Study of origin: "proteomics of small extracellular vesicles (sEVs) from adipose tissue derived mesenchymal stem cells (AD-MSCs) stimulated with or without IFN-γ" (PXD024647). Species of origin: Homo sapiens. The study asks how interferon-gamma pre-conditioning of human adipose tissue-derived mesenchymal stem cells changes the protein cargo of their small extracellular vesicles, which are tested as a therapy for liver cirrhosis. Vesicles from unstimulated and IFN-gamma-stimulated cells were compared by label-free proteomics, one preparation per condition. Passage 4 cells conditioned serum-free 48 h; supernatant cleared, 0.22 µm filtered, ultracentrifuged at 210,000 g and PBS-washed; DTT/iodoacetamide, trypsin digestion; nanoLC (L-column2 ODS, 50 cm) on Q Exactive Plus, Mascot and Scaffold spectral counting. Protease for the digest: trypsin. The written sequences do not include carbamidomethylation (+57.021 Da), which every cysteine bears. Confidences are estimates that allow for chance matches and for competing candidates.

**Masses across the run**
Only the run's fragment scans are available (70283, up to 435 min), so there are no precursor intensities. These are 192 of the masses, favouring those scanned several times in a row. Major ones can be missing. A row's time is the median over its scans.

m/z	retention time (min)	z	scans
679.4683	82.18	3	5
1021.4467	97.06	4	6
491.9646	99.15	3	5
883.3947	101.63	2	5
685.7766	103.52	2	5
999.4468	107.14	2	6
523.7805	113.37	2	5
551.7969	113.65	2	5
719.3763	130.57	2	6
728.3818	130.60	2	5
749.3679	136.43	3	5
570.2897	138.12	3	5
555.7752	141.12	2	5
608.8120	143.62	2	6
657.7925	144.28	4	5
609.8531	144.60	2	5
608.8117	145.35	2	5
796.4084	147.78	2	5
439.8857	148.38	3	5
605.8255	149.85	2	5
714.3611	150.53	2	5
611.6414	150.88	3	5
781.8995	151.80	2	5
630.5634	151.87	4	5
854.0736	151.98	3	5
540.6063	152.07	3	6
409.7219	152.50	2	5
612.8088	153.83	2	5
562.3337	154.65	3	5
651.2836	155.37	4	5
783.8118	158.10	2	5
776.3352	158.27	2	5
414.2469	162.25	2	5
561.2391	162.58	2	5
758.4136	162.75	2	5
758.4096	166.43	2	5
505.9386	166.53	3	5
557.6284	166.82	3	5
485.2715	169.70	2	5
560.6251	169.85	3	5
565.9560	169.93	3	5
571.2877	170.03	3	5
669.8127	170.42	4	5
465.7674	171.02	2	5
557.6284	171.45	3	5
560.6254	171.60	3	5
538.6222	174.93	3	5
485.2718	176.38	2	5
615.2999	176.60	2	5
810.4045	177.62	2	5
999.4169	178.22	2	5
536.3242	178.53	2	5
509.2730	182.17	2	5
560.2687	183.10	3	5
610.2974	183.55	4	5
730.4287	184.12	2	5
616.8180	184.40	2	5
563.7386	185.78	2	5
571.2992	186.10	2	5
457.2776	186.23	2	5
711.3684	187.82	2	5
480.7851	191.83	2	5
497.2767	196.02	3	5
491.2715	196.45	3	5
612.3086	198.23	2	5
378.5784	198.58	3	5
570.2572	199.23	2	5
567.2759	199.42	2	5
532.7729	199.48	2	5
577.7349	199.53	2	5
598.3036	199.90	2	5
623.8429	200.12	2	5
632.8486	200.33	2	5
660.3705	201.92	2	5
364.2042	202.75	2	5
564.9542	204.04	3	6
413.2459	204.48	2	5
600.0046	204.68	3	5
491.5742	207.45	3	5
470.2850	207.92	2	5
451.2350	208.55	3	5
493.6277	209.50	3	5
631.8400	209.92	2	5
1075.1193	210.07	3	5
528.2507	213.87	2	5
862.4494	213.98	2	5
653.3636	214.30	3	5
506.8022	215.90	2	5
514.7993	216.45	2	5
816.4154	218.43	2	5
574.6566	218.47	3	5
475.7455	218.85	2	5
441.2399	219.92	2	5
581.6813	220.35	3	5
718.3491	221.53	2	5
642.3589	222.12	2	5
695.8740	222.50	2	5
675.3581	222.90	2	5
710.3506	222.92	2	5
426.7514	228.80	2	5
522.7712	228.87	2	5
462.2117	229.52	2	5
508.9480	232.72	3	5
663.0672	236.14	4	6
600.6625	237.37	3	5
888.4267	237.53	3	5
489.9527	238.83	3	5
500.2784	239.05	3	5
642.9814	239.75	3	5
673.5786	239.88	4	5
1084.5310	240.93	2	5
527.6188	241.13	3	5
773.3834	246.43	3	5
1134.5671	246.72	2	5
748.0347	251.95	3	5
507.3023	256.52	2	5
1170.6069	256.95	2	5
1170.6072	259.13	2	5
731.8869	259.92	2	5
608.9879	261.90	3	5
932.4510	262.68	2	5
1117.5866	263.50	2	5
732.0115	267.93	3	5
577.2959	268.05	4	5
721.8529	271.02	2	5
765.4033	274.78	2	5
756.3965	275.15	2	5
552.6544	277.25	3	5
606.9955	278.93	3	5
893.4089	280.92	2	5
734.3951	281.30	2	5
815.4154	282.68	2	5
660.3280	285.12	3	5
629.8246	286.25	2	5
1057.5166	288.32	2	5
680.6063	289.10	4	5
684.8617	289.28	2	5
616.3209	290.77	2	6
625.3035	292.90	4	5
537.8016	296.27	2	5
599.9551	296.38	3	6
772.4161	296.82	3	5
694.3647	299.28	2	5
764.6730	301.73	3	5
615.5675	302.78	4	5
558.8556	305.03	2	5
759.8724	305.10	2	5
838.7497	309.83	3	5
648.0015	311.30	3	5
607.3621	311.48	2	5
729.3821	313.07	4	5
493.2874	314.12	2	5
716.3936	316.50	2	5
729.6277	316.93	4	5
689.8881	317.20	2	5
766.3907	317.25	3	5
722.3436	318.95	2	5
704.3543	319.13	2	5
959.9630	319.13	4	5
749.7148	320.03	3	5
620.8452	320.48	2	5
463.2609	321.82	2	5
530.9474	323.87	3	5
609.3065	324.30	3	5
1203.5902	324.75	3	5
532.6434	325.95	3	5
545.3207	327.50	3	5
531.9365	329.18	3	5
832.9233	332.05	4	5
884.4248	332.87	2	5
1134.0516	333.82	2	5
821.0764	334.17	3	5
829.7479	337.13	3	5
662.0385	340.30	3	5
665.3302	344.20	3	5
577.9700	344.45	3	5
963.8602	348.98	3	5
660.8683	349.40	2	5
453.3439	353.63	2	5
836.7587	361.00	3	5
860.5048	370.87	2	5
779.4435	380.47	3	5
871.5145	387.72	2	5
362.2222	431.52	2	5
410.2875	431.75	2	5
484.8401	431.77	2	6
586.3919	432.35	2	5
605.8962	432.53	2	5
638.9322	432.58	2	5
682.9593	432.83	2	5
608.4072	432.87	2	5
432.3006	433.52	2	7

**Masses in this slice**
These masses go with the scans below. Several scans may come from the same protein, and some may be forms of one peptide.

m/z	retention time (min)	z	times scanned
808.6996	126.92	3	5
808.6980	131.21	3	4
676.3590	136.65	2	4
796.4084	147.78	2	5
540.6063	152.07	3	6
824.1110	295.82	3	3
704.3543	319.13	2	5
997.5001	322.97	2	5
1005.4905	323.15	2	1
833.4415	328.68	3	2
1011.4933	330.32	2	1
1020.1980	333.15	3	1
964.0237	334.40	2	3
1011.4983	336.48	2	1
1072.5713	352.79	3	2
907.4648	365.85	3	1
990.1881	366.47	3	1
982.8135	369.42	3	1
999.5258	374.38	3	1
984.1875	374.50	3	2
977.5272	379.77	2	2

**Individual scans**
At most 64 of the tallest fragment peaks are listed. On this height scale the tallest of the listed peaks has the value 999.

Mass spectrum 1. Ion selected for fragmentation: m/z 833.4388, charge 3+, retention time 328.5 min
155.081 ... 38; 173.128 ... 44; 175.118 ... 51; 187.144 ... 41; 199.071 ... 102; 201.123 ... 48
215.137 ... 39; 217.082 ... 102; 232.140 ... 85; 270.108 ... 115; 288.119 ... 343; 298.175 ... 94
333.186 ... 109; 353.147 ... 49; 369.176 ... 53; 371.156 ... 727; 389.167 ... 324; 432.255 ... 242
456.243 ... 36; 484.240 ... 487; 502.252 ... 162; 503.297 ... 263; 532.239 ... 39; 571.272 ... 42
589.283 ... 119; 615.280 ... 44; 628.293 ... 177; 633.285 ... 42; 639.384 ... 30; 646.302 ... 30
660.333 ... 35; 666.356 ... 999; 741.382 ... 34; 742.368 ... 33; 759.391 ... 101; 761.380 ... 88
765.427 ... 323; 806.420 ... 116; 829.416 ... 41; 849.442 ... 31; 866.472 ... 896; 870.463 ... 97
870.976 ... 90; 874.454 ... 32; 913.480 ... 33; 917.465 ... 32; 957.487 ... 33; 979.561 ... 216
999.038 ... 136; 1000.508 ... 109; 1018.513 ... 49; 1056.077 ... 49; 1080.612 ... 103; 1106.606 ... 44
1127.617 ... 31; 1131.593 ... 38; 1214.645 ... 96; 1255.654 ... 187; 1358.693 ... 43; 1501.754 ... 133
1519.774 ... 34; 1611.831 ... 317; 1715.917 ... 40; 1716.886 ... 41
Fragment annotation: y6 (666.356); y8 (866.472); b4-H2O (371.156); b5-H2O (484.240); b3 (288.119); b4 (389.167); y7 (765.427); y15 (1611.831); y5 (503.297); y4 (432.255); y9 (979.561); b13 (1255.654); b7-H2O (628.293); b5 (502.252); y19++ (999.038); b15-H2O (1501.754); b6 (589.283); y15++ (806.420); b3-H2O (270.108); y3 (333.186); y10 (1080.612); b2 (217.082); b2-H2O (199.071); b8 (759.391); y16++ (870.463); y2 (232.140); internal-PGVD (369.176); y1 (175.118); internal-IS (201.123); internal-IS-CO (173.128); y12 (1358.693); internal-PGVDYT (633.285); b6-H2O (571.272); b17-NH3 (1716.886); internal-TI-CO (187.144); internal-TI (215.137); internal-PGVDY (532.239); internal-PG (155.081); b15 (1519.774); b8-H2O (741.382); y8-NH3 (849.442); b7 (646.302)
Interpretation: [Formyl]-STATISGLKPGVDYTITVYAVTGR (85%); alternatively something unlisted (15%)

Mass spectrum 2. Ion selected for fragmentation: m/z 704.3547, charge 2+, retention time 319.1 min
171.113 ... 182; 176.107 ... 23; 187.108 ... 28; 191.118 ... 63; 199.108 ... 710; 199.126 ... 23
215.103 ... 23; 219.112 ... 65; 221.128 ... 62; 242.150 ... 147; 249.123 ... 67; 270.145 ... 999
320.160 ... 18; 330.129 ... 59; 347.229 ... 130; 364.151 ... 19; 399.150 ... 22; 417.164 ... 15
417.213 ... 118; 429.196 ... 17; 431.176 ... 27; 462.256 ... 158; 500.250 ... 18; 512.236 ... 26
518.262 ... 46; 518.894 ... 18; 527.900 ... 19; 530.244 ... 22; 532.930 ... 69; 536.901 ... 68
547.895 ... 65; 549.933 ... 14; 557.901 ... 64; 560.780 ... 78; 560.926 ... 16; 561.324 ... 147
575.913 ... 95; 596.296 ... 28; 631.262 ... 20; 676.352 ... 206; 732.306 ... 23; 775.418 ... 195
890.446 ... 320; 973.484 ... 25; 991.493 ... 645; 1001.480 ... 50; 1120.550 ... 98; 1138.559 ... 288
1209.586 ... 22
Fragment annotation: b3 (270.145); b2 (199.108); y9 (991.493); y8 (890.446); y10 (1138.559); y6 (676.352); y7 (775.418); a2 (171.113); y4 (462.256); a3 (242.150); y5 (561.324); y3 (347.229); b4 (417.213); y10-H2O (1120.550); y10-H2O++ (560.780); internal-FT (249.123); internal-AF (219.112); internal-AF-CO (191.118); internal-FT-CO (221.128); internal-DVD (330.129); b5 (518.262); internal-DV-CO (187.108); y11-H2O++ (596.296); internal-TDVD (431.176); y9-H2O (973.484); internal-DV (215.103); internal-FTD (364.151); internal-AFT (320.160); b5-H2O (500.250); internal-DVDV (429.196); internal-DVDS (417.164)
Interpretation: [Formyl]-GLAFTDVDVDSIK (90%)

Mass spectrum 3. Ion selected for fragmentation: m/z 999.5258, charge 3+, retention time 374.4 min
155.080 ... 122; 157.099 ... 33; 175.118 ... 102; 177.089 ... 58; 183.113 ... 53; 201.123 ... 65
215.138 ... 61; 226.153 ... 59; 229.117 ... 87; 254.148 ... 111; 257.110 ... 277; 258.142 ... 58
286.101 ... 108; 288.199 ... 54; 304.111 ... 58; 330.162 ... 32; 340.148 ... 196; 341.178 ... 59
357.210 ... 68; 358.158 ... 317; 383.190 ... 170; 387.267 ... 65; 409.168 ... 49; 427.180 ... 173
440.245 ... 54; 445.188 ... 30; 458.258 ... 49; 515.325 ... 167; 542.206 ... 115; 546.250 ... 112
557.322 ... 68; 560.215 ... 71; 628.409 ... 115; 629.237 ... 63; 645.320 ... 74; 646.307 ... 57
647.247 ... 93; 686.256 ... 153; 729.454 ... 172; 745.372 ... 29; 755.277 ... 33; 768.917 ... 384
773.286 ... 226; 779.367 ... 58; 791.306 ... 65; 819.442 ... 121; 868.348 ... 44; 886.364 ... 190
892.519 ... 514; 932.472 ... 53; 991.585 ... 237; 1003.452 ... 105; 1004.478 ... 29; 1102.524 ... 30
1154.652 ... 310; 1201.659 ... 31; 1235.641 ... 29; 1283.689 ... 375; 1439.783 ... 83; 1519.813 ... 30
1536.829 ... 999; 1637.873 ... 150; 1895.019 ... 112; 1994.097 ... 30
Fragment annotation: y13 (1536.829); y7 (892.519); y13++ (768.917); y10 (1283.689); b3 (358.158); y9 (1154.652); b2 (257.110); y8 (991.585); b8-H2O (773.286); b3-H2O (340.148); b9-H2O (886.364); b4-H2O (427.180); y6 (729.454); internal-PGVE (383.190); y4 (515.325); b7-H2O (686.256); y14 (1637.873); internal-PG (155.080); y14++ (819.442); b5-H2O (542.206); y5 (628.409); internal-PGVEY (546.250); y17 (1895.019); internal-PGV (254.148); internal-TSD-H2O (286.101); b10 (1003.452); y1 (175.118); b6 (647.247); a2 (229.117); y12 (1439.783); internal-PGVEYV (645.320); b5 (560.215); internal-GSIV (357.210); internal-VT (201.123); y3 (387.267); b8 (791.306); b6-H2O (629.237); internal-LT (215.138); internal-GSI (258.142); internal-TSD (304.111); y2 (288.199); internal-VT-H2O (183.113); a3 (330.162); y18 (1994.097); y13-NH3 (1519.813); b4 (445.188); b11 (1102.524)
Interpretation: [Formyl]-EVTSDSGSIVVSGLTPGVEYVYTIQVLR (85%); alternatively something unlisted (15%)

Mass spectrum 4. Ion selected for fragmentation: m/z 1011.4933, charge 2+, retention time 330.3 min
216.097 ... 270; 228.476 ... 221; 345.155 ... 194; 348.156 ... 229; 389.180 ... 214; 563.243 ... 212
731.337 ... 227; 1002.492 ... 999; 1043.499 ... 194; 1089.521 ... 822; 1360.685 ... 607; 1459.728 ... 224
Fragment annotation: y8 (1002.492); y9 (1089.521); y12 (1360.685); b2 (216.097); internal-FAE (348.156); y5-H2O (731.337); y13 (1459.728); b5 (563.243); b3-H2O (345.155)
Interpretation: NTFAEVTGLSPGVT[Formyl]YYFK (35%); alternatively something unlisted (65%)

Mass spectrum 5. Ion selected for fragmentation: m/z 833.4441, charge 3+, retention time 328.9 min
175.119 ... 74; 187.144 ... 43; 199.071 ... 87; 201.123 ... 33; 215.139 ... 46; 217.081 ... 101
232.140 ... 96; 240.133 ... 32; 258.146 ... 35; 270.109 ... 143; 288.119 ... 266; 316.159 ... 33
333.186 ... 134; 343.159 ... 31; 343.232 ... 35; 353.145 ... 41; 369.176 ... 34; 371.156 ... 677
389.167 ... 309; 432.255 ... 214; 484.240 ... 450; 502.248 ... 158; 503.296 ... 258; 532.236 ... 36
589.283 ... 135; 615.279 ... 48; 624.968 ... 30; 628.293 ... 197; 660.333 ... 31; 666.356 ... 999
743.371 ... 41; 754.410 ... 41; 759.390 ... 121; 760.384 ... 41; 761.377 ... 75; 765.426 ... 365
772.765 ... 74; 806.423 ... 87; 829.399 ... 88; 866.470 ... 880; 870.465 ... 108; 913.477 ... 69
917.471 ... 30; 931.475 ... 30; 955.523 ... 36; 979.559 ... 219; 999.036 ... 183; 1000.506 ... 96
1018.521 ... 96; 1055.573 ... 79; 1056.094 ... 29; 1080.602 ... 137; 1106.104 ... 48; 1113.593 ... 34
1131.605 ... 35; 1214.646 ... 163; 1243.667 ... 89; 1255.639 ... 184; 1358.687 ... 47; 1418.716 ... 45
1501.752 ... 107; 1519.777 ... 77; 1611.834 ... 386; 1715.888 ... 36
Same precursor as scan 1 and at about the same time. Recurring here: scan 1's y8, y9, y10, y12, y15, y15++, y16++ and y19++.
Fragment annotation: y6 (666.356); y8 (866.470); b4-H2O (371.156); b5-H2O (484.240); y15 (1611.834); y7 (765.426); b4 (389.167); b3 (288.119); y5 (503.296); y9 (979.559); y4 (432.255); b7-H2O (628.293); b13 (1255.639); y19++ (999.036); b5 (502.248); b3-H2O (270.109); y10 (1080.602); b6 (589.283); y3 (333.186); b8 (759.390); y16++ (870.465); b15-H2O (1501.752); b2 (217.081); y2 (232.140); y11 (1243.667); y15++ (806.423); b2-H2O (199.071); y20++ (1055.573); b15 (1519.777); y1 (175.119); y21++ (1106.104); y12 (1358.687); internal-TI (215.139); b14 (1418.716); internal-TI-CO (187.144); b15++ (760.384); internal-PGVDY (532.236); y18++ (955.523); b17-H2O (1715.888); internal-ISG (258.146); internal-PGVD (369.176); y3-NH3 (316.159); internal-IS (201.123); internal-ISG-H2O (240.133)
Interpretation: [Formyl]-STATISGLKPGVDYTITVYAVTGR (85%); alternatively something unlisted (15%)

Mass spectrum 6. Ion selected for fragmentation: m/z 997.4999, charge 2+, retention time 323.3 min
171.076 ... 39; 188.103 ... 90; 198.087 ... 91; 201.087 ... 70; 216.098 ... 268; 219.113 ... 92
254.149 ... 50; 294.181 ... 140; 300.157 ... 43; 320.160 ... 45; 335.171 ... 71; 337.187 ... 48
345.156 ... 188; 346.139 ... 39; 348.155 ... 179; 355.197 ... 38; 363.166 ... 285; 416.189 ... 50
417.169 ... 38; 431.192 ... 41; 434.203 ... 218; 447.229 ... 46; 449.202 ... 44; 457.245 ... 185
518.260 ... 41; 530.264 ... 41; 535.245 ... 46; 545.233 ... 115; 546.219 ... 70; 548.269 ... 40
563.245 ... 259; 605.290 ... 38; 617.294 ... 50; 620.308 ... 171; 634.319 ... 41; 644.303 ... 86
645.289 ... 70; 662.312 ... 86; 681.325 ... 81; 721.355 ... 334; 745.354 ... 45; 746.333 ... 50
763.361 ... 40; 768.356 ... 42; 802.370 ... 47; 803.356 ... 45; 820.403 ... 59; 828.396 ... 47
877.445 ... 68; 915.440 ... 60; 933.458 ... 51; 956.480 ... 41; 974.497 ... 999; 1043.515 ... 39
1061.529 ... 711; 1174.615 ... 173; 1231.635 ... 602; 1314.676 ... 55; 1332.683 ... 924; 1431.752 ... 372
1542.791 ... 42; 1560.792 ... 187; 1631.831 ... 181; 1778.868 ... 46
Fragment annotation: y8 (974.497); y12 (1332.683); y9 (1061.529); y11 (1231.635); y13 (1431.752); y5 (721.355); b3 (363.166); b2 (216.098); b5 (563.245); b4 (434.203); b3-H2O (345.156); y14 (1560.792); y3 (457.245); y15 (1631.831); internal-FAE (348.155); y10 (1174.615); y4 (620.308); y2 (294.181); b5-H2O (545.233); internal-FA (219.113); b2-H2O (198.087); a2 (188.103); b6-H2O (644.303); b6 (662.312); internal-PGVTYY (681.325); a3 (335.171); b6-NH3 (645.289); b5-NH3 (546.219); internal-AE (201.087); y7 (877.445); y12-H2O (1314.676); b9 (933.458); b7-NH3 (746.333); internal-PGV (254.149); b4-H2O (416.189); b8-H2O (802.370); internal-TFA (320.160); b7-H2O (745.354); b8-NH3 (803.356); internal-TFAE (449.202); internal-AEV (300.157); y14-H2O (1542.791); y8-H2O (956.480); a6 (634.319); internal-PGVTY (518.260); b7 (763.361); y9-H2O (1043.515); b3-NH3 (346.139); internal-GLSP (355.197)
Interpretation: NTFAEVTGLSPGVTYYFK (99%)

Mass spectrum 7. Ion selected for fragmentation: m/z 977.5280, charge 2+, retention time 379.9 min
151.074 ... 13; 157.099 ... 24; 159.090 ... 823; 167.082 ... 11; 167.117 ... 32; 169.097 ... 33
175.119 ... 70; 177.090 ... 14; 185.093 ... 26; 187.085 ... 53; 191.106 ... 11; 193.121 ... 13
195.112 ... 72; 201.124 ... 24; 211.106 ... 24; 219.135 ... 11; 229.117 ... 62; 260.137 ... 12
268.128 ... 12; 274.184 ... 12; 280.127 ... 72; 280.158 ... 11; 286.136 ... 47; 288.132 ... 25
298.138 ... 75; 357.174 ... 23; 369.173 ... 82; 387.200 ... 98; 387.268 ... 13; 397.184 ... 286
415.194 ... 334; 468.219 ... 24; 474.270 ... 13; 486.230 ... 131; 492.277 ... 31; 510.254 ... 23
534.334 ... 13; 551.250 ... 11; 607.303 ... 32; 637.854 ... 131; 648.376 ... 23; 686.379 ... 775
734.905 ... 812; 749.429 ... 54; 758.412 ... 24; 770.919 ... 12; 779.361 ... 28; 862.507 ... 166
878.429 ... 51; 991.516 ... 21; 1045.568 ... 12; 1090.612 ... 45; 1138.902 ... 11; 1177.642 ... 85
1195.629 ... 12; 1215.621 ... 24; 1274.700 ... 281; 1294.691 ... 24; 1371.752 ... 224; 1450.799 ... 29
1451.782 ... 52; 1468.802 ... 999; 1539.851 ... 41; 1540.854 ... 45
Fragment annotation: y13 (1468.802); imm(W) (159.090); y13++ (734.905); y12++ (686.379); b3 (415.194); b3-H2O (397.184); y11 (1274.700); y12 (1371.752); y7 (862.507); b4 (486.230); y11++ (637.854); a3 (387.200); y10 (1177.642); internal-PP (195.112); y1 (175.119); b2 (229.117); y6 (749.429); y13-NH3 (1451.782); y14 M+1 (1540.854); y9 (1090.612); y14 (1539.851); internal-AP (169.097); internal-PP-CO (167.117); internal-PPPSID (607.303); internal-PPPSI (492.277); y13-H2O (1450.799); internal-TW (288.132); b4-H2O (468.219); b2-H2O (211.106); a2 (201.124); y5 (648.376); internal-PPSID (510.254); internal-NFLV (474.270); y3 (387.268); y4 (534.334); y2 (274.184); internal-TW-CO (260.137)
Interpretation: [Formyl]-VTWAPPPSIDLTNFLVR (70%); alternatively VT[Formyl]WAPPPSIDLTNFLVR (15%); alternatively something unlisted (15%)
The doubt is over which residue is modified.

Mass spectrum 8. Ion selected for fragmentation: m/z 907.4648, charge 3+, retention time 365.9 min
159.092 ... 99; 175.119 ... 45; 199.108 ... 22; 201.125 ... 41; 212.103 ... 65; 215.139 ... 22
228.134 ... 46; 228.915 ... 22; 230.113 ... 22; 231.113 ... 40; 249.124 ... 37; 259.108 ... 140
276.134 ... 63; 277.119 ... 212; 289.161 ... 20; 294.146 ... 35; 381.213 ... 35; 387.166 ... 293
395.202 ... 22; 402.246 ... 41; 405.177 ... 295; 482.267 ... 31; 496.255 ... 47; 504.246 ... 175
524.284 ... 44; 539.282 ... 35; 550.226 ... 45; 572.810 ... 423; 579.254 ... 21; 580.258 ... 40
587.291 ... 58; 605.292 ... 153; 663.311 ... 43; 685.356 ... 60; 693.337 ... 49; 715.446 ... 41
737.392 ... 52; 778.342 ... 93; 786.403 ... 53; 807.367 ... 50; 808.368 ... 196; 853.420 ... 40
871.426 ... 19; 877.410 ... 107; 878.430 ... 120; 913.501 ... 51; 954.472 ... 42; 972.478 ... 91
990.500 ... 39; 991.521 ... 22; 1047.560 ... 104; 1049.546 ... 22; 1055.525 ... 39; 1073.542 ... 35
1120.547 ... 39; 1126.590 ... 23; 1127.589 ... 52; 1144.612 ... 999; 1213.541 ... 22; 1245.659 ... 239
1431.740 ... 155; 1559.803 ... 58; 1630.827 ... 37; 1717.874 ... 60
Fragment annotation: y10 (1144.612); y10++ (572.810); b3 (405.177); b3-H2O (387.166); y11 (1245.659); b2 (277.119); b4 (504.246); y12 (1431.740); b5 (605.292); b2-H2O (259.108); y9 (1047.560); imm(W) (159.092); internal-PN (212.103); y15 (1717.874); b5-H2O (587.291); y13 (1559.803); y6 (737.392); y10-NH3 (1127.589); y4 (496.255); internal-QV (228.134); y1 (175.119); y9++ (524.284); internal-VT (201.125); a2 (249.124); y14 (1630.827); y10-H2O (1126.590); internal-TP (199.108); y19-H2O++ (1049.546); internal-TQ (230.113); y3 (395.202); internal-LT (215.139)
Interpretation: [Formyl]-FTQVTPTSLSAQWTPPNVQLTGYR (85%); alternatively something unlisted (15%)

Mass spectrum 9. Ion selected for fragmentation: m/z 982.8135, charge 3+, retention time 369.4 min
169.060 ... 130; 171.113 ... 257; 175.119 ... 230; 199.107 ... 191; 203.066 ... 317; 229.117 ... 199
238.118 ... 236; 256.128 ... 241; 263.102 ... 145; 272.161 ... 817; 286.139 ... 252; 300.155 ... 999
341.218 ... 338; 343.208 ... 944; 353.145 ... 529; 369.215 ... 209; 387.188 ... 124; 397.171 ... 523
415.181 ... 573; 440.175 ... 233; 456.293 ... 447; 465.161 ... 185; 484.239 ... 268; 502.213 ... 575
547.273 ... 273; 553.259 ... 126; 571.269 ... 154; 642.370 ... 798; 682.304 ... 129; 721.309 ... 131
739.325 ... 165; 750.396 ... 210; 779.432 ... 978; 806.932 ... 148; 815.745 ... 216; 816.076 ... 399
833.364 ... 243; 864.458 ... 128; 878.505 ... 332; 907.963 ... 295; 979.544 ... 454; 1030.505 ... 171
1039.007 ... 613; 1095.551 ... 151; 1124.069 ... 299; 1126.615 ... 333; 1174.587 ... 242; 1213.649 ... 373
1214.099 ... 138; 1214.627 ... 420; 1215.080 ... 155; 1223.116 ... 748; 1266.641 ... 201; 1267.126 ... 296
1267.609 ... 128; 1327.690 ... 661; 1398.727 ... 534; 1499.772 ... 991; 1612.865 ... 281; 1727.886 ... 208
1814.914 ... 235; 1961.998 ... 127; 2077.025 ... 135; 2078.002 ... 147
Fragment annotation: b3 (300.155); y13 (1499.772); y6 (779.432); y3 (343.208); a3 (272.161); y5 (642.370); y22++ (1223.116); y11 (1327.690); y18++ (1039.007); b5 (502.213); b4 (415.181); y12 (1398.727); b4-H2O (397.171); y8 (979.544); y4 (456.293); y10 (1213.649); y9 (1126.615); y7 (878.505); internal-DS (203.066); y20++ (1124.069); y16++ (907.963); y14 (1612.865); internal-PTGID (484.239); internal-GL (171.113); internal-GLD (286.139); y21++ (1174.587); internal-PTG (256.128); internal-PTG-H2O (238.118); y16 (1814.914); y1 (175.119); y13++ (750.396); internal-PTGI (369.215); y15 (1727.886); y23++ (1266.641); internal-LD (229.117); internal-PT (199.107); internal-DFSD (465.161); y18-NH3++ (1030.505); b8-H2O (739.325); y19++ (1095.551); y14++ (806.932); internal-DF (263.102); y22-H2O++ (1214.099); y18 (2077.025); b2-H2O (169.060); b7-H2O (682.304); y15++ (864.458); y17 (1961.998); a4 (387.188)
Interpretation: [Formyl]-TGLDSPTGIDFSDITANSFTVHWIAPR (80%); alternatively T[Formyl]GLDSPTGIDFSDITANSFTVHWIAPR (5%); alternatively something unlisted (15%)
The doubt is over which residue is modified.

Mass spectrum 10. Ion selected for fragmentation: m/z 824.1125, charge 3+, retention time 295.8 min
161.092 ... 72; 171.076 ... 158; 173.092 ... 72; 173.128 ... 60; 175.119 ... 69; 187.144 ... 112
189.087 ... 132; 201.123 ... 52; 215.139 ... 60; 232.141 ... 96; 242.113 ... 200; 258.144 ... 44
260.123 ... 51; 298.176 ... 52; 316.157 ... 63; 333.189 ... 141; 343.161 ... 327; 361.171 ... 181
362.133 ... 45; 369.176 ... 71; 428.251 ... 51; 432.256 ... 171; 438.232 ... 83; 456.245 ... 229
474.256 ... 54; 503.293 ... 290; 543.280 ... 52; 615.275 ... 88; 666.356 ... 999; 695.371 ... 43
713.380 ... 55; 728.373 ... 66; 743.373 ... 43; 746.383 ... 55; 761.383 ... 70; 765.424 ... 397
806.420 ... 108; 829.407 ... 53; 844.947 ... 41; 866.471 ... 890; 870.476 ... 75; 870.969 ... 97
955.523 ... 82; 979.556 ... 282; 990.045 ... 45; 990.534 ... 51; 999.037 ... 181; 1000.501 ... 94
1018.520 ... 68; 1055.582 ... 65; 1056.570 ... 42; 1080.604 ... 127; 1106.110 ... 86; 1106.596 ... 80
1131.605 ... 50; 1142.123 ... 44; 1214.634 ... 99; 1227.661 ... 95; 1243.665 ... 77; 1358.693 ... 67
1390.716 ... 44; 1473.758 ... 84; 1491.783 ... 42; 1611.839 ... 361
Compared with scan 1, this peptide measures about 27.98 Da lighter. The peaks in common include that scan's y8, y9, y10, y12, y15, y15++, y16++ and y19++. Moved by the same mass: scan 1's b13 to 1227.661.
Fragment annotation: y6 (666.356); y8 (866.471); y7 (765.424); y15 (1611.839); b4-H2O (343.161); y5 (503.293); y9 (979.556); b5-H2O (456.245); b3-H2O (242.113); y19++ (999.037); b4 (361.171); y4 (432.256); b2-H2O (171.076); y3 (333.189); b2 (189.087); y10 (1080.604); internal-TI-CO (187.144); y15++ (806.420); y2 (232.141); b13 (1227.661); y21++ (1106.110); b15-H2O (1473.758); y18++ (955.523); y11 (1243.665); y16++ (870.476); internal-TA (173.092); a2 (161.092); internal-PGVD (369.176); y1 (175.119); y12 (1358.693); y20++ (1055.582); internal-TI (215.139); internal-IS-CO (173.128); b8-H2O (713.380); b15++ (746.383); b5 (474.256); internal-IS (201.123); b6-H2O (543.280); b3 (260.123); y19-NH3++ (990.534); b14 (1390.716); internal-ISG (258.144); b17-NH3++ (844.947)
Interpretation: STATISGLKPGVDYTITVYAVTGR (99%)

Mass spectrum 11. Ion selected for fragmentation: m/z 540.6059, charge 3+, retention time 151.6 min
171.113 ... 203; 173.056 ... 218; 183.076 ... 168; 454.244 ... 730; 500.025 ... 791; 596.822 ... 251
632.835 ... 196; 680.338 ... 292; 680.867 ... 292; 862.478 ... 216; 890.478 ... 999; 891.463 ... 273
Fragment annotation: y7 (890.478); y12+++ (454.244); y12++ (680.867); y5 (680.338); y10++ (596.822); b2 (173.056)
Interpretation: GDSPASSKPIS[Formyl]INYR (35%); alternatively something unlisted (65%)

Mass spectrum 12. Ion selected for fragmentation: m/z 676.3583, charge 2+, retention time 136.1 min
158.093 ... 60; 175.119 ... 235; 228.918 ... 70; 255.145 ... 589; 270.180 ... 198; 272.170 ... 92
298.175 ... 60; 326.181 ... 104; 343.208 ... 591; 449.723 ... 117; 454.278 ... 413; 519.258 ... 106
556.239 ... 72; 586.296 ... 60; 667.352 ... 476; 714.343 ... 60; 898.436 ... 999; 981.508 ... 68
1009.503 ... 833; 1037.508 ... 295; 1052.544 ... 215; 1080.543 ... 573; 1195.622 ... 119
Fragment annotation: y9 (898.436); b10 (1009.503); y3 (343.208); y2-NH3 (255.145); b11 (1080.543); prec-H2O++ (667.352); b4 (454.278); y10-NH3 (1037.508); y1 (175.119); a11 (1052.544); a3 (270.180); y9++ (449.723); y10-NH3++ (519.258); y3-NH3 (326.181); y2 (272.170); internal-PSQGGE (556.239); a10 (981.508); y6 (586.296); y7 (714.343); y1-NH3 (158.093); b3 (298.175)
Interpretation: [Formyl]-LGVRPSQGGEAPR (90%)

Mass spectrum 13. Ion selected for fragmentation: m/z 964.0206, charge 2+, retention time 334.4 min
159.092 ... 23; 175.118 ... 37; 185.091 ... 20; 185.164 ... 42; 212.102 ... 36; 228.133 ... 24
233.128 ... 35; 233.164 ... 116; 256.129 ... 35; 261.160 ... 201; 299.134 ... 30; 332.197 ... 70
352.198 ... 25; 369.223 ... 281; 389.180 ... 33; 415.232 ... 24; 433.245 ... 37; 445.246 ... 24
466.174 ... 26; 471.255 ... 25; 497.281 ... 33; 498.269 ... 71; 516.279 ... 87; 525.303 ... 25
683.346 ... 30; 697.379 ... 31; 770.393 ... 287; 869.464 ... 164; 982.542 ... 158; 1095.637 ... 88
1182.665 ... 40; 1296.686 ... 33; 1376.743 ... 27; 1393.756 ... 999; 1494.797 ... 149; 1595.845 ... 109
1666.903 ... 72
Fragment annotation: y12 (1393.756); y6 (770.393); y3 (369.223); b2 (261.160); y7 (869.464); y8 (982.542); y13 (1494.797); a2 (233.164); y14 (1595.845); y9 (1095.637); b5-H2O (516.279); y15 (1666.903); b3 (332.197); y10 (1182.665); y1 (175.118); b4 (433.245); internal-PN (212.102); y11 (1296.686); y4 (497.281); y12++ (697.379); internal-PNS (299.134); y12-NH3 (1376.743); internal-PNSLL (525.303); y3-NH3 (352.198); b4-H2O (415.232); imm(W) (159.092)
Interpretation: FLATTPNSLLVSWQPPR (90%)

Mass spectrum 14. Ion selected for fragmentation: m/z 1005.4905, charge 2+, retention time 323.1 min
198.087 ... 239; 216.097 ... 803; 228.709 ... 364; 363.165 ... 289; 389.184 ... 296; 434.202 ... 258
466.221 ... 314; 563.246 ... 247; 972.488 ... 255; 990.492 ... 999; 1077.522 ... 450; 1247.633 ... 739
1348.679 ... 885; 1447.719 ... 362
Fragment annotation: y8 (990.492); y12 (1348.679); b2 (216.097); y11 (1247.633); y9 (1077.522); b3 (363.165); b4 (434.202); y8-H2O (972.488); b5 (563.246); b2-H2O (198.087)
Interpretation: NTFAEVTGLSP[Oxidation]GVTYYFK (35%); alternatively something unlisted (65%)

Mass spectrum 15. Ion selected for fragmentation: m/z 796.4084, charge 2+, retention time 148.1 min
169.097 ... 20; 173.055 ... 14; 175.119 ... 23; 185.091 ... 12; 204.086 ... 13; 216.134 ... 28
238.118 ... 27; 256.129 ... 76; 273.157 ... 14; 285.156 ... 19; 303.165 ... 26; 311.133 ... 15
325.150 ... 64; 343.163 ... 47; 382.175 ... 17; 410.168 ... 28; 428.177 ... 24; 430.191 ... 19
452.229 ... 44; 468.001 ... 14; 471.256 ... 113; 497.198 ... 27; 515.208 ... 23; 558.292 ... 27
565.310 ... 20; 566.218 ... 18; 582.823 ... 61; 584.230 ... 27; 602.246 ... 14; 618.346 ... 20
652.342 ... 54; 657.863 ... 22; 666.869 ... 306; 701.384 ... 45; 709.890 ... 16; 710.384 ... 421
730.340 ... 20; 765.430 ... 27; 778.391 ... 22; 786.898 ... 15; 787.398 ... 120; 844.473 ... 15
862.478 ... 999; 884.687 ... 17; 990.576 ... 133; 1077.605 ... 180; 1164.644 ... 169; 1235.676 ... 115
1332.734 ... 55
Fragment annotation: y7 (862.478); y13++ (710.384); y12++ (666.869); y9 (1077.605); y10 (1164.644); y8 (990.576); prec-H2O++ (787.398); y11 (1235.676); internal-PASSK (471.256); internal-SPA (256.129); y10++ (582.823); y12 (1332.734); y5 (652.342); internal-SPAS (343.163); y13-H2O++ (701.384); y3 (452.229); internal-SK (216.134); b5-H2O (410.168); y6 (765.430); b7-H2O (584.230); b6-H2O (497.198); internal-SPA-H2O (238.118); internal-SSK (303.165); b5 (428.177); y1 (175.119); b6 (515.208); y12-H2O++ (657.863); y4 (565.310); b8 (730.340); internal-PA (169.097); y11++ (618.346); internal-SSK-H2O (285.156); y7-H2O (844.473); b2 (173.055); b7 (602.246); internal-SP (185.091)
Interpretation: GDSPASSKPISINYR (99%)

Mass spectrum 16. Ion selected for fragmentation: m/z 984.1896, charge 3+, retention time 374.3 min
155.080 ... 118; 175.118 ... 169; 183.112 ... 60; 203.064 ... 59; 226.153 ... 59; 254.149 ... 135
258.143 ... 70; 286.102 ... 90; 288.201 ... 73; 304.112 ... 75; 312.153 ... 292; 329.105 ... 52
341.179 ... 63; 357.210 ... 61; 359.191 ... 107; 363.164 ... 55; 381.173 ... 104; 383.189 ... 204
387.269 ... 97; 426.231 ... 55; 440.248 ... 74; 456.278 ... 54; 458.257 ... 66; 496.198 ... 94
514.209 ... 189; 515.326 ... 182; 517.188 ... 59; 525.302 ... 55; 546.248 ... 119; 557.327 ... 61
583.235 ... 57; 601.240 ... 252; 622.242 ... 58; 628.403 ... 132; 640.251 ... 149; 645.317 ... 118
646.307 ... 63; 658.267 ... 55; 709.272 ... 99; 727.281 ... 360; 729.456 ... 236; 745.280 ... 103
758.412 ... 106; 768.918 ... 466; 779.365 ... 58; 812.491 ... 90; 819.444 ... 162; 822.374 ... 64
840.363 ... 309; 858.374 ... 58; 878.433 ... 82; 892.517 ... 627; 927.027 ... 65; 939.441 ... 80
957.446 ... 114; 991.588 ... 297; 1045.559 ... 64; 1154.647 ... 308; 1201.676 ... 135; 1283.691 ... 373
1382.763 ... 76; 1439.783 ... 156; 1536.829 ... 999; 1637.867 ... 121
Fragment annotation: y13 (1536.829); y7 (892.517); y13++ (768.918); y10 (1283.691); b8-H2O (727.281); b9-H2O (840.363); y9 (1154.647); y8 (991.588); b3 (312.153); b6 (601.240); y6 (729.456); internal-PGVE (383.189); b5 (514.209); y4 (515.326); y1 (175.118); y14++ (819.444); y12 (1439.783); b7-H2O (640.251); internal-PGV (254.149); y5 (628.403); y14 (1637.867); internal-PGVEY (546.248); internal-PGVEYV (645.317); internal-PG (155.080); b10 (957.446); internal-SGLT (359.191); b4-H2O (381.173); y3 (387.269); b5-H2O (496.198); internal-T[Dehydrated]SD (286.102); b10-H2O (939.441); y11 (1382.763); y2 (288.201); internal-GSI (258.143); internal-GSIV (357.210); internal-VT[Dehydrated] (183.112); internal-SD (203.064); b9 (858.374); b6-H2O (583.235); b7 (658.267)
Interpretation: EVT[Dehydrated]SDSGSIVVSGLTPGVEYVYTIQVLR (45%); alternatively EVTS[Dehydrated]DSGSIVVSGLTPGVEYVYTIQVLR (20%); alternatively E[Dehydrated]VTSDSGSIVVSGLTPGVEYVYTIQVLR (15%); alternatively EVTSD[Dehydrated]SGSIVVSGLTPGVEYVYTIQVLR (10%)
The doubt is over which residue is modified.

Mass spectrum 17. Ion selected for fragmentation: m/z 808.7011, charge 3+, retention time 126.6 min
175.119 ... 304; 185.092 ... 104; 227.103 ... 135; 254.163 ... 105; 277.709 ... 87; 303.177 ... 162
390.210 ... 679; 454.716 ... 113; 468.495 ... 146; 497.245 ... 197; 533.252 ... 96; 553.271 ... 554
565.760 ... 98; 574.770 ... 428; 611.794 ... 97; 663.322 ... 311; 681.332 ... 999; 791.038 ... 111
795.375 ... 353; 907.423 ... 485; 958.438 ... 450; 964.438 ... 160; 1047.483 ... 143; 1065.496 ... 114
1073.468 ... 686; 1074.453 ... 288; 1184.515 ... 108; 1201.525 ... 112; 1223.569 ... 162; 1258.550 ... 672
Fragment annotation: b7 (681.332); y8 (1073.468); y3 (390.210); y10 (1258.550); y4 (553.271); b9 (907.423); y7 (958.438); b12-H2O++ (574.770); y6 (795.375); b7-H2O (663.322); y1 (175.119); b5 (497.245); y2 (303.177); b13 (1223.569); b10 (964.438); b11-H2O (1047.483); internal-EP (227.103); b11 (1065.496); y9 (1201.525); b2 (254.163); internal-PS (185.092); b11++ (533.252)
Interpretation: RPGGEPSPEGTTGQS[Formyl]YNQYSQR (90%)

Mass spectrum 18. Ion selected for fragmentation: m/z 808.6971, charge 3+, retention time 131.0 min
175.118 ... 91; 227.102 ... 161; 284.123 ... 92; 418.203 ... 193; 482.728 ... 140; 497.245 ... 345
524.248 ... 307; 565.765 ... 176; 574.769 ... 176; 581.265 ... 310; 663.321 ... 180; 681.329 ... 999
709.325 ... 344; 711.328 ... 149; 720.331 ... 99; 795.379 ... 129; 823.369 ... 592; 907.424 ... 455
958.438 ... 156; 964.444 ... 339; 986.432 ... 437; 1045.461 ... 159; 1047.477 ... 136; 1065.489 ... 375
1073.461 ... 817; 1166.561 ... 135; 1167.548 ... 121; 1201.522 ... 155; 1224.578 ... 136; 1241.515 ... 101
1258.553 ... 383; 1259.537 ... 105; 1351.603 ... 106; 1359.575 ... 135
Same precursor as scan 17, but 4 min later. A modification may sit on another residue here, which would move the fragments between the two sites. Recurring here: that scan's b7, b9, b10, b11, y1, y8, y9 and y10.
Fragment annotation: b7 (681.329); y8 (1073.461); y6 (823.369); b9 (907.424); y7 (986.432); y10 (1258.553); b11 (1065.489); b5 (497.245); y5 (709.325); b10 (964.444); y4 (581.265); b11-H2O++ (524.248); y3 (418.203); b7-H2O (663.321); b12-H2O++ (574.769); internal-EP (227.102); y9 (1201.522); b10++ (482.728); b11-H2O (1047.477); y11 (1359.575); b14 (1351.603); y10-NH3 (1241.515); internal-GEP (284.123); y1 (175.118)
Interpretation: RPGGEPSPEGTTGQSYNQYS[Formyl]QR (85%); alternatively something unlisted (15%)

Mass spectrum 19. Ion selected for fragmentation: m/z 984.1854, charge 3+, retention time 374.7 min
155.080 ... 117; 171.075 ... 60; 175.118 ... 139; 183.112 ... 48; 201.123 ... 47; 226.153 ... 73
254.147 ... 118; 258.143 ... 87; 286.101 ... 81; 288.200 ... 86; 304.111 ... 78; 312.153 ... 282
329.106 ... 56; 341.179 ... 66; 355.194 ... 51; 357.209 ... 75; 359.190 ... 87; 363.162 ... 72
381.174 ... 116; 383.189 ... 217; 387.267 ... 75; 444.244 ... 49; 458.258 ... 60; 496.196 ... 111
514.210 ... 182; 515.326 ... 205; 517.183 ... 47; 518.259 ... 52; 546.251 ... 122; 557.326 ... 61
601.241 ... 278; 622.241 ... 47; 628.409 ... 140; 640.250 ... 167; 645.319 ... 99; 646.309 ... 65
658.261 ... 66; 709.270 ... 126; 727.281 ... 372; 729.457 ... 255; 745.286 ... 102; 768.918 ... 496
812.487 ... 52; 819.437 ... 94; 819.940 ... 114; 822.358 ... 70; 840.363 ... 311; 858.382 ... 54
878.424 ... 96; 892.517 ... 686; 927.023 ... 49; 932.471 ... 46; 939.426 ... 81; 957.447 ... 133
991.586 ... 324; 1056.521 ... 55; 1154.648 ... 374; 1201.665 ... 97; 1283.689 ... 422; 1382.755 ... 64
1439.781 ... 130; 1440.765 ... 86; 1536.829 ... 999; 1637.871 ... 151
Fragment annotation: y13 (1536.829); y7 (892.517); y13++ (768.918); y10 (1283.689); y9 (1154.648); b8-H2O (727.281); y8 (991.586); b9-H2O (840.363); b3 (312.153); b6 (601.241); y6 (729.457); internal-PGVE (383.189); y4 (515.326); b5 (514.210); b7-H2O (640.250); y14 (1637.871); y5 (628.409); y1 (175.118); b10 (957.447); y12 (1439.781); internal-PGVEY (546.251); internal-PGV (254.147); internal-PG (155.080); b4-H2O (381.174); y14++ M+1 (819.940); b5-H2O (496.196); internal-PGVEYV (645.319); y14++ (819.437); internal-SGLT (359.190); internal-GSI (258.143); y2 (288.200); b10-H2O (939.426); internal-T[Dehydrated]SD (286.101); y3 (387.267); internal-GSIV (357.209); b7 (658.261); y11 (1382.755); internal-T[Dehydrated]S (171.075); b11 (1056.521); b9 (858.382); internal-TPGV (355.194); internal-VT[Dehydrated] (183.112); a2 (201.123)
Interpretation: EVT[Dehydrated]SDSGSIVVSGLTPGVEYVYTIQVLR (45%); alternatively EVTS[Dehydrated]DSGSIVVSGLTPGVEYVYTIQVLR (20%); alternatively E[Dehydrated]VTSDSGSIVVSGLTPGVEYVYTIQVLR (15%); alternatively EVTSD[Dehydrated]SGSIVVSGLTPGVEYVYTIQVLR (10%)
The doubt is over which residue is modified.

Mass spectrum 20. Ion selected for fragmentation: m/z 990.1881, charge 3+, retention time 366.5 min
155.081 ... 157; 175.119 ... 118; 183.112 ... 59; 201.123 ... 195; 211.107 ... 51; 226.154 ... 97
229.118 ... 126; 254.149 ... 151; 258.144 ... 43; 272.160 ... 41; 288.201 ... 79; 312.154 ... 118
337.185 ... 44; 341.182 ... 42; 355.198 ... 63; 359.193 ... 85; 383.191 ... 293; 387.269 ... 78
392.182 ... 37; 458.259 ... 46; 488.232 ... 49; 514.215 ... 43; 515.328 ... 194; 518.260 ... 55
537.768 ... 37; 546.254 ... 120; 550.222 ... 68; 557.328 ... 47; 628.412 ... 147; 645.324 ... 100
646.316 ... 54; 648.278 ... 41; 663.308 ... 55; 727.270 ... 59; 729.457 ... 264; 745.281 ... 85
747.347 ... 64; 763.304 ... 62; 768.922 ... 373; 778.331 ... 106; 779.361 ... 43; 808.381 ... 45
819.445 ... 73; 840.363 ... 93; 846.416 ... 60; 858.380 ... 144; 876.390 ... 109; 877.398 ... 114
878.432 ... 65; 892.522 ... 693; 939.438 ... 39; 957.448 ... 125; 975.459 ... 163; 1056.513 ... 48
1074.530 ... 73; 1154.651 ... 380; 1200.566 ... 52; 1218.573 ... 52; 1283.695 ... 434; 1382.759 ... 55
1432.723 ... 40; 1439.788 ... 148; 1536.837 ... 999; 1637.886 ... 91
Against scan 3, the neutral mass is about 28.01 Da lighter. Recurring here: that scan's y7, y9, y10, y12, y13, y13++, y14 and y14++. Shifted by that mass: that scan's b8 to 763.304, b10 to 975.459, b11 to 1074.530.
Fragment annotation: y13 (1536.837); y7 (892.522); y10 (1283.695); y9 (1154.651); y13++ (768.922); internal-PGVE (383.191); y6 (729.457); a2 (201.123); y4 (515.328); b10 (975.459); internal-PG (155.081); internal-PGV (254.149); y12 (1439.788); y5 (628.412); b9-H2O (858.380); b2 (229.118); b10-H2O (957.448); internal-PGVEY (546.254); b3-H2O (312.154); y1 (175.119); b9 M+1 (877.398); b9 (876.390); internal-PGVEYV (645.324); y14 (1637.886); internal-SGLT (359.193); y2 (288.201); y3 (387.269); b11 (1074.530); y14++ (819.445); internal-TPGV (355.198); b8 (763.304); y11 (1382.759); b13-H2O (1200.566); b13 (1218.573); b2-H2O (211.107); b11-H2O (1056.513); internal-GSI (258.144); b5-H2O (514.215); internal-GLT (272.160); b15 (1432.723); internal-VEY (392.182)
Interpretation: EVTSDSGSIVVSGLTPGVEYVYTIQVLR (99%)

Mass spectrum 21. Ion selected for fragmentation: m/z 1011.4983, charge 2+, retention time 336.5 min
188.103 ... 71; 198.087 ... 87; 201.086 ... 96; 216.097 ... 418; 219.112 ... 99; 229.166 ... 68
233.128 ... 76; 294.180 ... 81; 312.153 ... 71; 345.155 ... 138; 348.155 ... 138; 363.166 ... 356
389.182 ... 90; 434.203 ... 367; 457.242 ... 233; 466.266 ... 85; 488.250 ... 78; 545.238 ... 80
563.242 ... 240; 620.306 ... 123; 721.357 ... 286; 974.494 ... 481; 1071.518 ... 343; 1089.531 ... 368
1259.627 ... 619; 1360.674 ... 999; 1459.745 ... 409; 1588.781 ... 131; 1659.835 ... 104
Compared with scan 6, this peptide measures about 28.00 Da heavier. The peaks in common include scan 6's b3, b4, b5, y2, y3, y4, y5 and y8. Moved by the same mass: scan 6's y9 to 1089.531, y11 to 1259.627, y12 to 1360.674, y13 to 1459.745, y14 to 1588.781.
Fragment annotation: y12 (1360.674); y11 (1259.627); y8 (974.494); b2 (216.097); y13 (1459.745); y9 (1089.531); b4 (434.203); b3 (363.166); y9-H2O (1071.518); y5 (721.357); b5 (563.242); y3 (457.242); b3-H2O (345.155); internal-FAE (348.155); y14 (1588.781); y4 (620.306); y15 (1659.835); internal-FA (219.112); internal-AE (201.086); b2-H2O (198.087); y2 (294.180); b5-H2O (545.238); a2 (188.103)
Interpretation: NTFAEVTGLS[Formyl]PGVTYYFK (90%)

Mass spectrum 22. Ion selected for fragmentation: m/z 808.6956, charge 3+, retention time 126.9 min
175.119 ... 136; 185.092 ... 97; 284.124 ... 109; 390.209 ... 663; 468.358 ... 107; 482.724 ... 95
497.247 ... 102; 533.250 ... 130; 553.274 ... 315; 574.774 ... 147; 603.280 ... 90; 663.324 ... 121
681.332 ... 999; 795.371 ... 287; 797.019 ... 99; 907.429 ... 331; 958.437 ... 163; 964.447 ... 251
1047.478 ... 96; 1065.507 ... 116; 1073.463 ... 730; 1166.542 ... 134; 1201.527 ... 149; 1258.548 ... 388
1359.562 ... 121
The same precursor as scan 18, but 4 min earlier. A modification may sit on another residue here, which would move the fragments between the two sites. Shared peaks include scan 18's b9, b10, b10++, b11, y1, y8, y9 and y10.
Fragment annotation: b7 (681.332); y8 (1073.463); y3 (390.209); y10 (1258.548); b9 (907.429); y4 (553.274); y6 (795.371); b10 (964.447); y7 (958.437); y9 (1201.527); b12-H2O++ (574.774); y1 (175.119); b12 (1166.542); b11++ (533.250); b7-H2O (663.324); b11 (1065.507); internal-GEP (284.124); b5 (497.247); internal-PS (185.092); b11-H2O (1047.478); b10++ (482.724); b13-H2O++ (603.280)
Interpretation: RPGGEPSPEGTTGQS[Formyl]YNQYSQR (90%)

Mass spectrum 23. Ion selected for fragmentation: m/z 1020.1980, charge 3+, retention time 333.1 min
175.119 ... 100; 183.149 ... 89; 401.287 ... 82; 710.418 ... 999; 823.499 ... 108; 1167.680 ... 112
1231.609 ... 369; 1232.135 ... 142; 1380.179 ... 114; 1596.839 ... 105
Fragment annotation: y22++ (1231.609); y25++ (1380.179); y1 (175.119)
Interpretation: VVTPLSPPTNLHLEANPDTGVLTVSW[Oxidation]ER (15%); alternatively VVTPLSPPTNLHLEANP[Oxidation]DTGVLTVSWER (10%); alternatively VVTPLSP[Oxidation]PTNLHLEANPDTGVLTVSWER (5%); alternatively VVTPLSPP[Oxidation]TNLHLEANPDTGVLTVSWER (5%); alternatively something unlisted (65%)
The doubt is over which residue is modified.

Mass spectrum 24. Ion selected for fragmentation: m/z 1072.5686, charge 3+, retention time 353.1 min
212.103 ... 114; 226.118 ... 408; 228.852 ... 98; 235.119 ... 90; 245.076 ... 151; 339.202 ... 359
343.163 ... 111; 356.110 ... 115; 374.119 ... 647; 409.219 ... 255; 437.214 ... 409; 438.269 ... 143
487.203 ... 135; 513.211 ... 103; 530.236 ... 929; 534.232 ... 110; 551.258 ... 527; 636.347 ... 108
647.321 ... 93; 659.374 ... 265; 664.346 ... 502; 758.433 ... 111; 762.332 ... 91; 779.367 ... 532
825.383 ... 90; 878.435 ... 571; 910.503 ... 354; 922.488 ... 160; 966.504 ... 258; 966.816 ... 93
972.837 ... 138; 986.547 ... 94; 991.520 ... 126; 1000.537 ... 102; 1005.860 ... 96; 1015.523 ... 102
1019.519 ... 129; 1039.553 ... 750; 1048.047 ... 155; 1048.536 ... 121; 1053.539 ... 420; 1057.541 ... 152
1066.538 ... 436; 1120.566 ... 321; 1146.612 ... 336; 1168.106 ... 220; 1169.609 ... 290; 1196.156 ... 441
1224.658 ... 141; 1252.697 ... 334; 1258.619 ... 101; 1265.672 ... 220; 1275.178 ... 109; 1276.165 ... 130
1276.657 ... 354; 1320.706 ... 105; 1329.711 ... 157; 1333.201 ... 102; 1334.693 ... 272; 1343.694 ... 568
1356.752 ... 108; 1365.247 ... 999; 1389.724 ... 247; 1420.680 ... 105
Fragment annotation: y25++ (1365.247); y19++ (1039.553); b3 (374.119); y22++ (1196.156); internal-LPQ (339.202); y21++ (1146.612); y23++ (1252.697); y6 (659.374); y17++ (922.488); b2 (245.076); internal-PQLV (438.269); b4 (487.203); b3-H2O (356.110); y7 (758.433); y25-NH3++ (1356.752); y9 (986.547); b7 (825.383)
Interpretation: [Formyl]-TDELPQLVTLPHPNLHGPEILDVPSTVQK (30%); alternatively T[Formyl]DELPQLVTLPHPNLHGPEILDVPSTVQK (10%); alternatively something unlisted (60%)
The doubt is over which residue is modified.

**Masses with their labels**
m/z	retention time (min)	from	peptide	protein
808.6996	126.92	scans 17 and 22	RPGGEPSPEGTTGQS[Formyl]YNQYSQR	FN1
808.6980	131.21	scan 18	RPGGEPSPEGTTGQSYNQYS[Formyl]QR	FN1
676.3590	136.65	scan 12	[Formyl]-LGVRPSQGGEAPR	FN1
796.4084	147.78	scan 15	GDSPASSKPISINYR	FN1
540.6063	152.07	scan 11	GDSPASSKPIS[Formyl]INYR (only a guess)	FN1, if the peptide is right
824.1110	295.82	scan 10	STATISGLKPGVDYTITVYAVTGR	FN1
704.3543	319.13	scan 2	[Formyl]-GLAFTDVDVDSIK	FN1
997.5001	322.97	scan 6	NTFAEVTGLSPGVTYYFK	FN1
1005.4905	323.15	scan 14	NTFAEVTGLSP[Oxidation]GVTYYFK (only a guess)	FN1, if the peptide is right
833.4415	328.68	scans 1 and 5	[Formyl]-STATISGLKPGVDYTITVYAVTGR	FN1
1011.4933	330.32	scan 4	NTFAEVTGLSPGVT[Formyl]YYFK (only a guess)	FN1, if the peptide is right
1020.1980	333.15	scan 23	VVTPLSPPTNLHLEANPDTGVLTVSW[Oxidation]ER (only a guess)	FN1, if the peptide is right
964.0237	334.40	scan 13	FLATTPNSLLVSWQPPR	FN1
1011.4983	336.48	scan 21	NTFAEVTGLS[Formyl]PGVTYYFK	FN1
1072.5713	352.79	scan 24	[Formyl]-TDELPQLVTLPHPNLHGPEILDVPSTVQK (only a guess)	FN1, if the peptide is right
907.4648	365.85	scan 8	[Formyl]-FTQVTPTSLSAQWTPPNVQLTGYR	FN1
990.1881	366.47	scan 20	EVTSDSGSIVVSGLTPGVEYVYTIQVLR	FN1
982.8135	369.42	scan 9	[Formyl]-TGLDSPTGIDFSDITANSFTVHWIAPR (site uncertain)	FN1
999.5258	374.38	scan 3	[Formyl]-EVTSDSGSIVVSGLTPGVEYVYTIQVLR	FN1
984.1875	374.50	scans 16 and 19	EVT[Dehydrated]SDSGSIVVSGLTPGVEYVYTIQVLR (site uncertain)	FN1
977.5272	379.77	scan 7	[Formyl]-VTWAPPPSIDLTNFLVR (site uncertain)	FN1

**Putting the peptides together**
- Scans 1, 2, 3, 5, 6, 7, 8, 9, 10, 12, 13, 15, 16, 17, 18, 19, 20, 21 and 22: 11 peptides of Fibronectin (FN1, P02751). These scans cover residues 959-976, 1117-1157, 1376-1392, 1447-1473, 1592-1630, 1728-1740, 1821-1844, 2002-2018 and 2426-2447 of its 2477 residues. Scans 4, 11, 14, 23 and 24 may belong here too.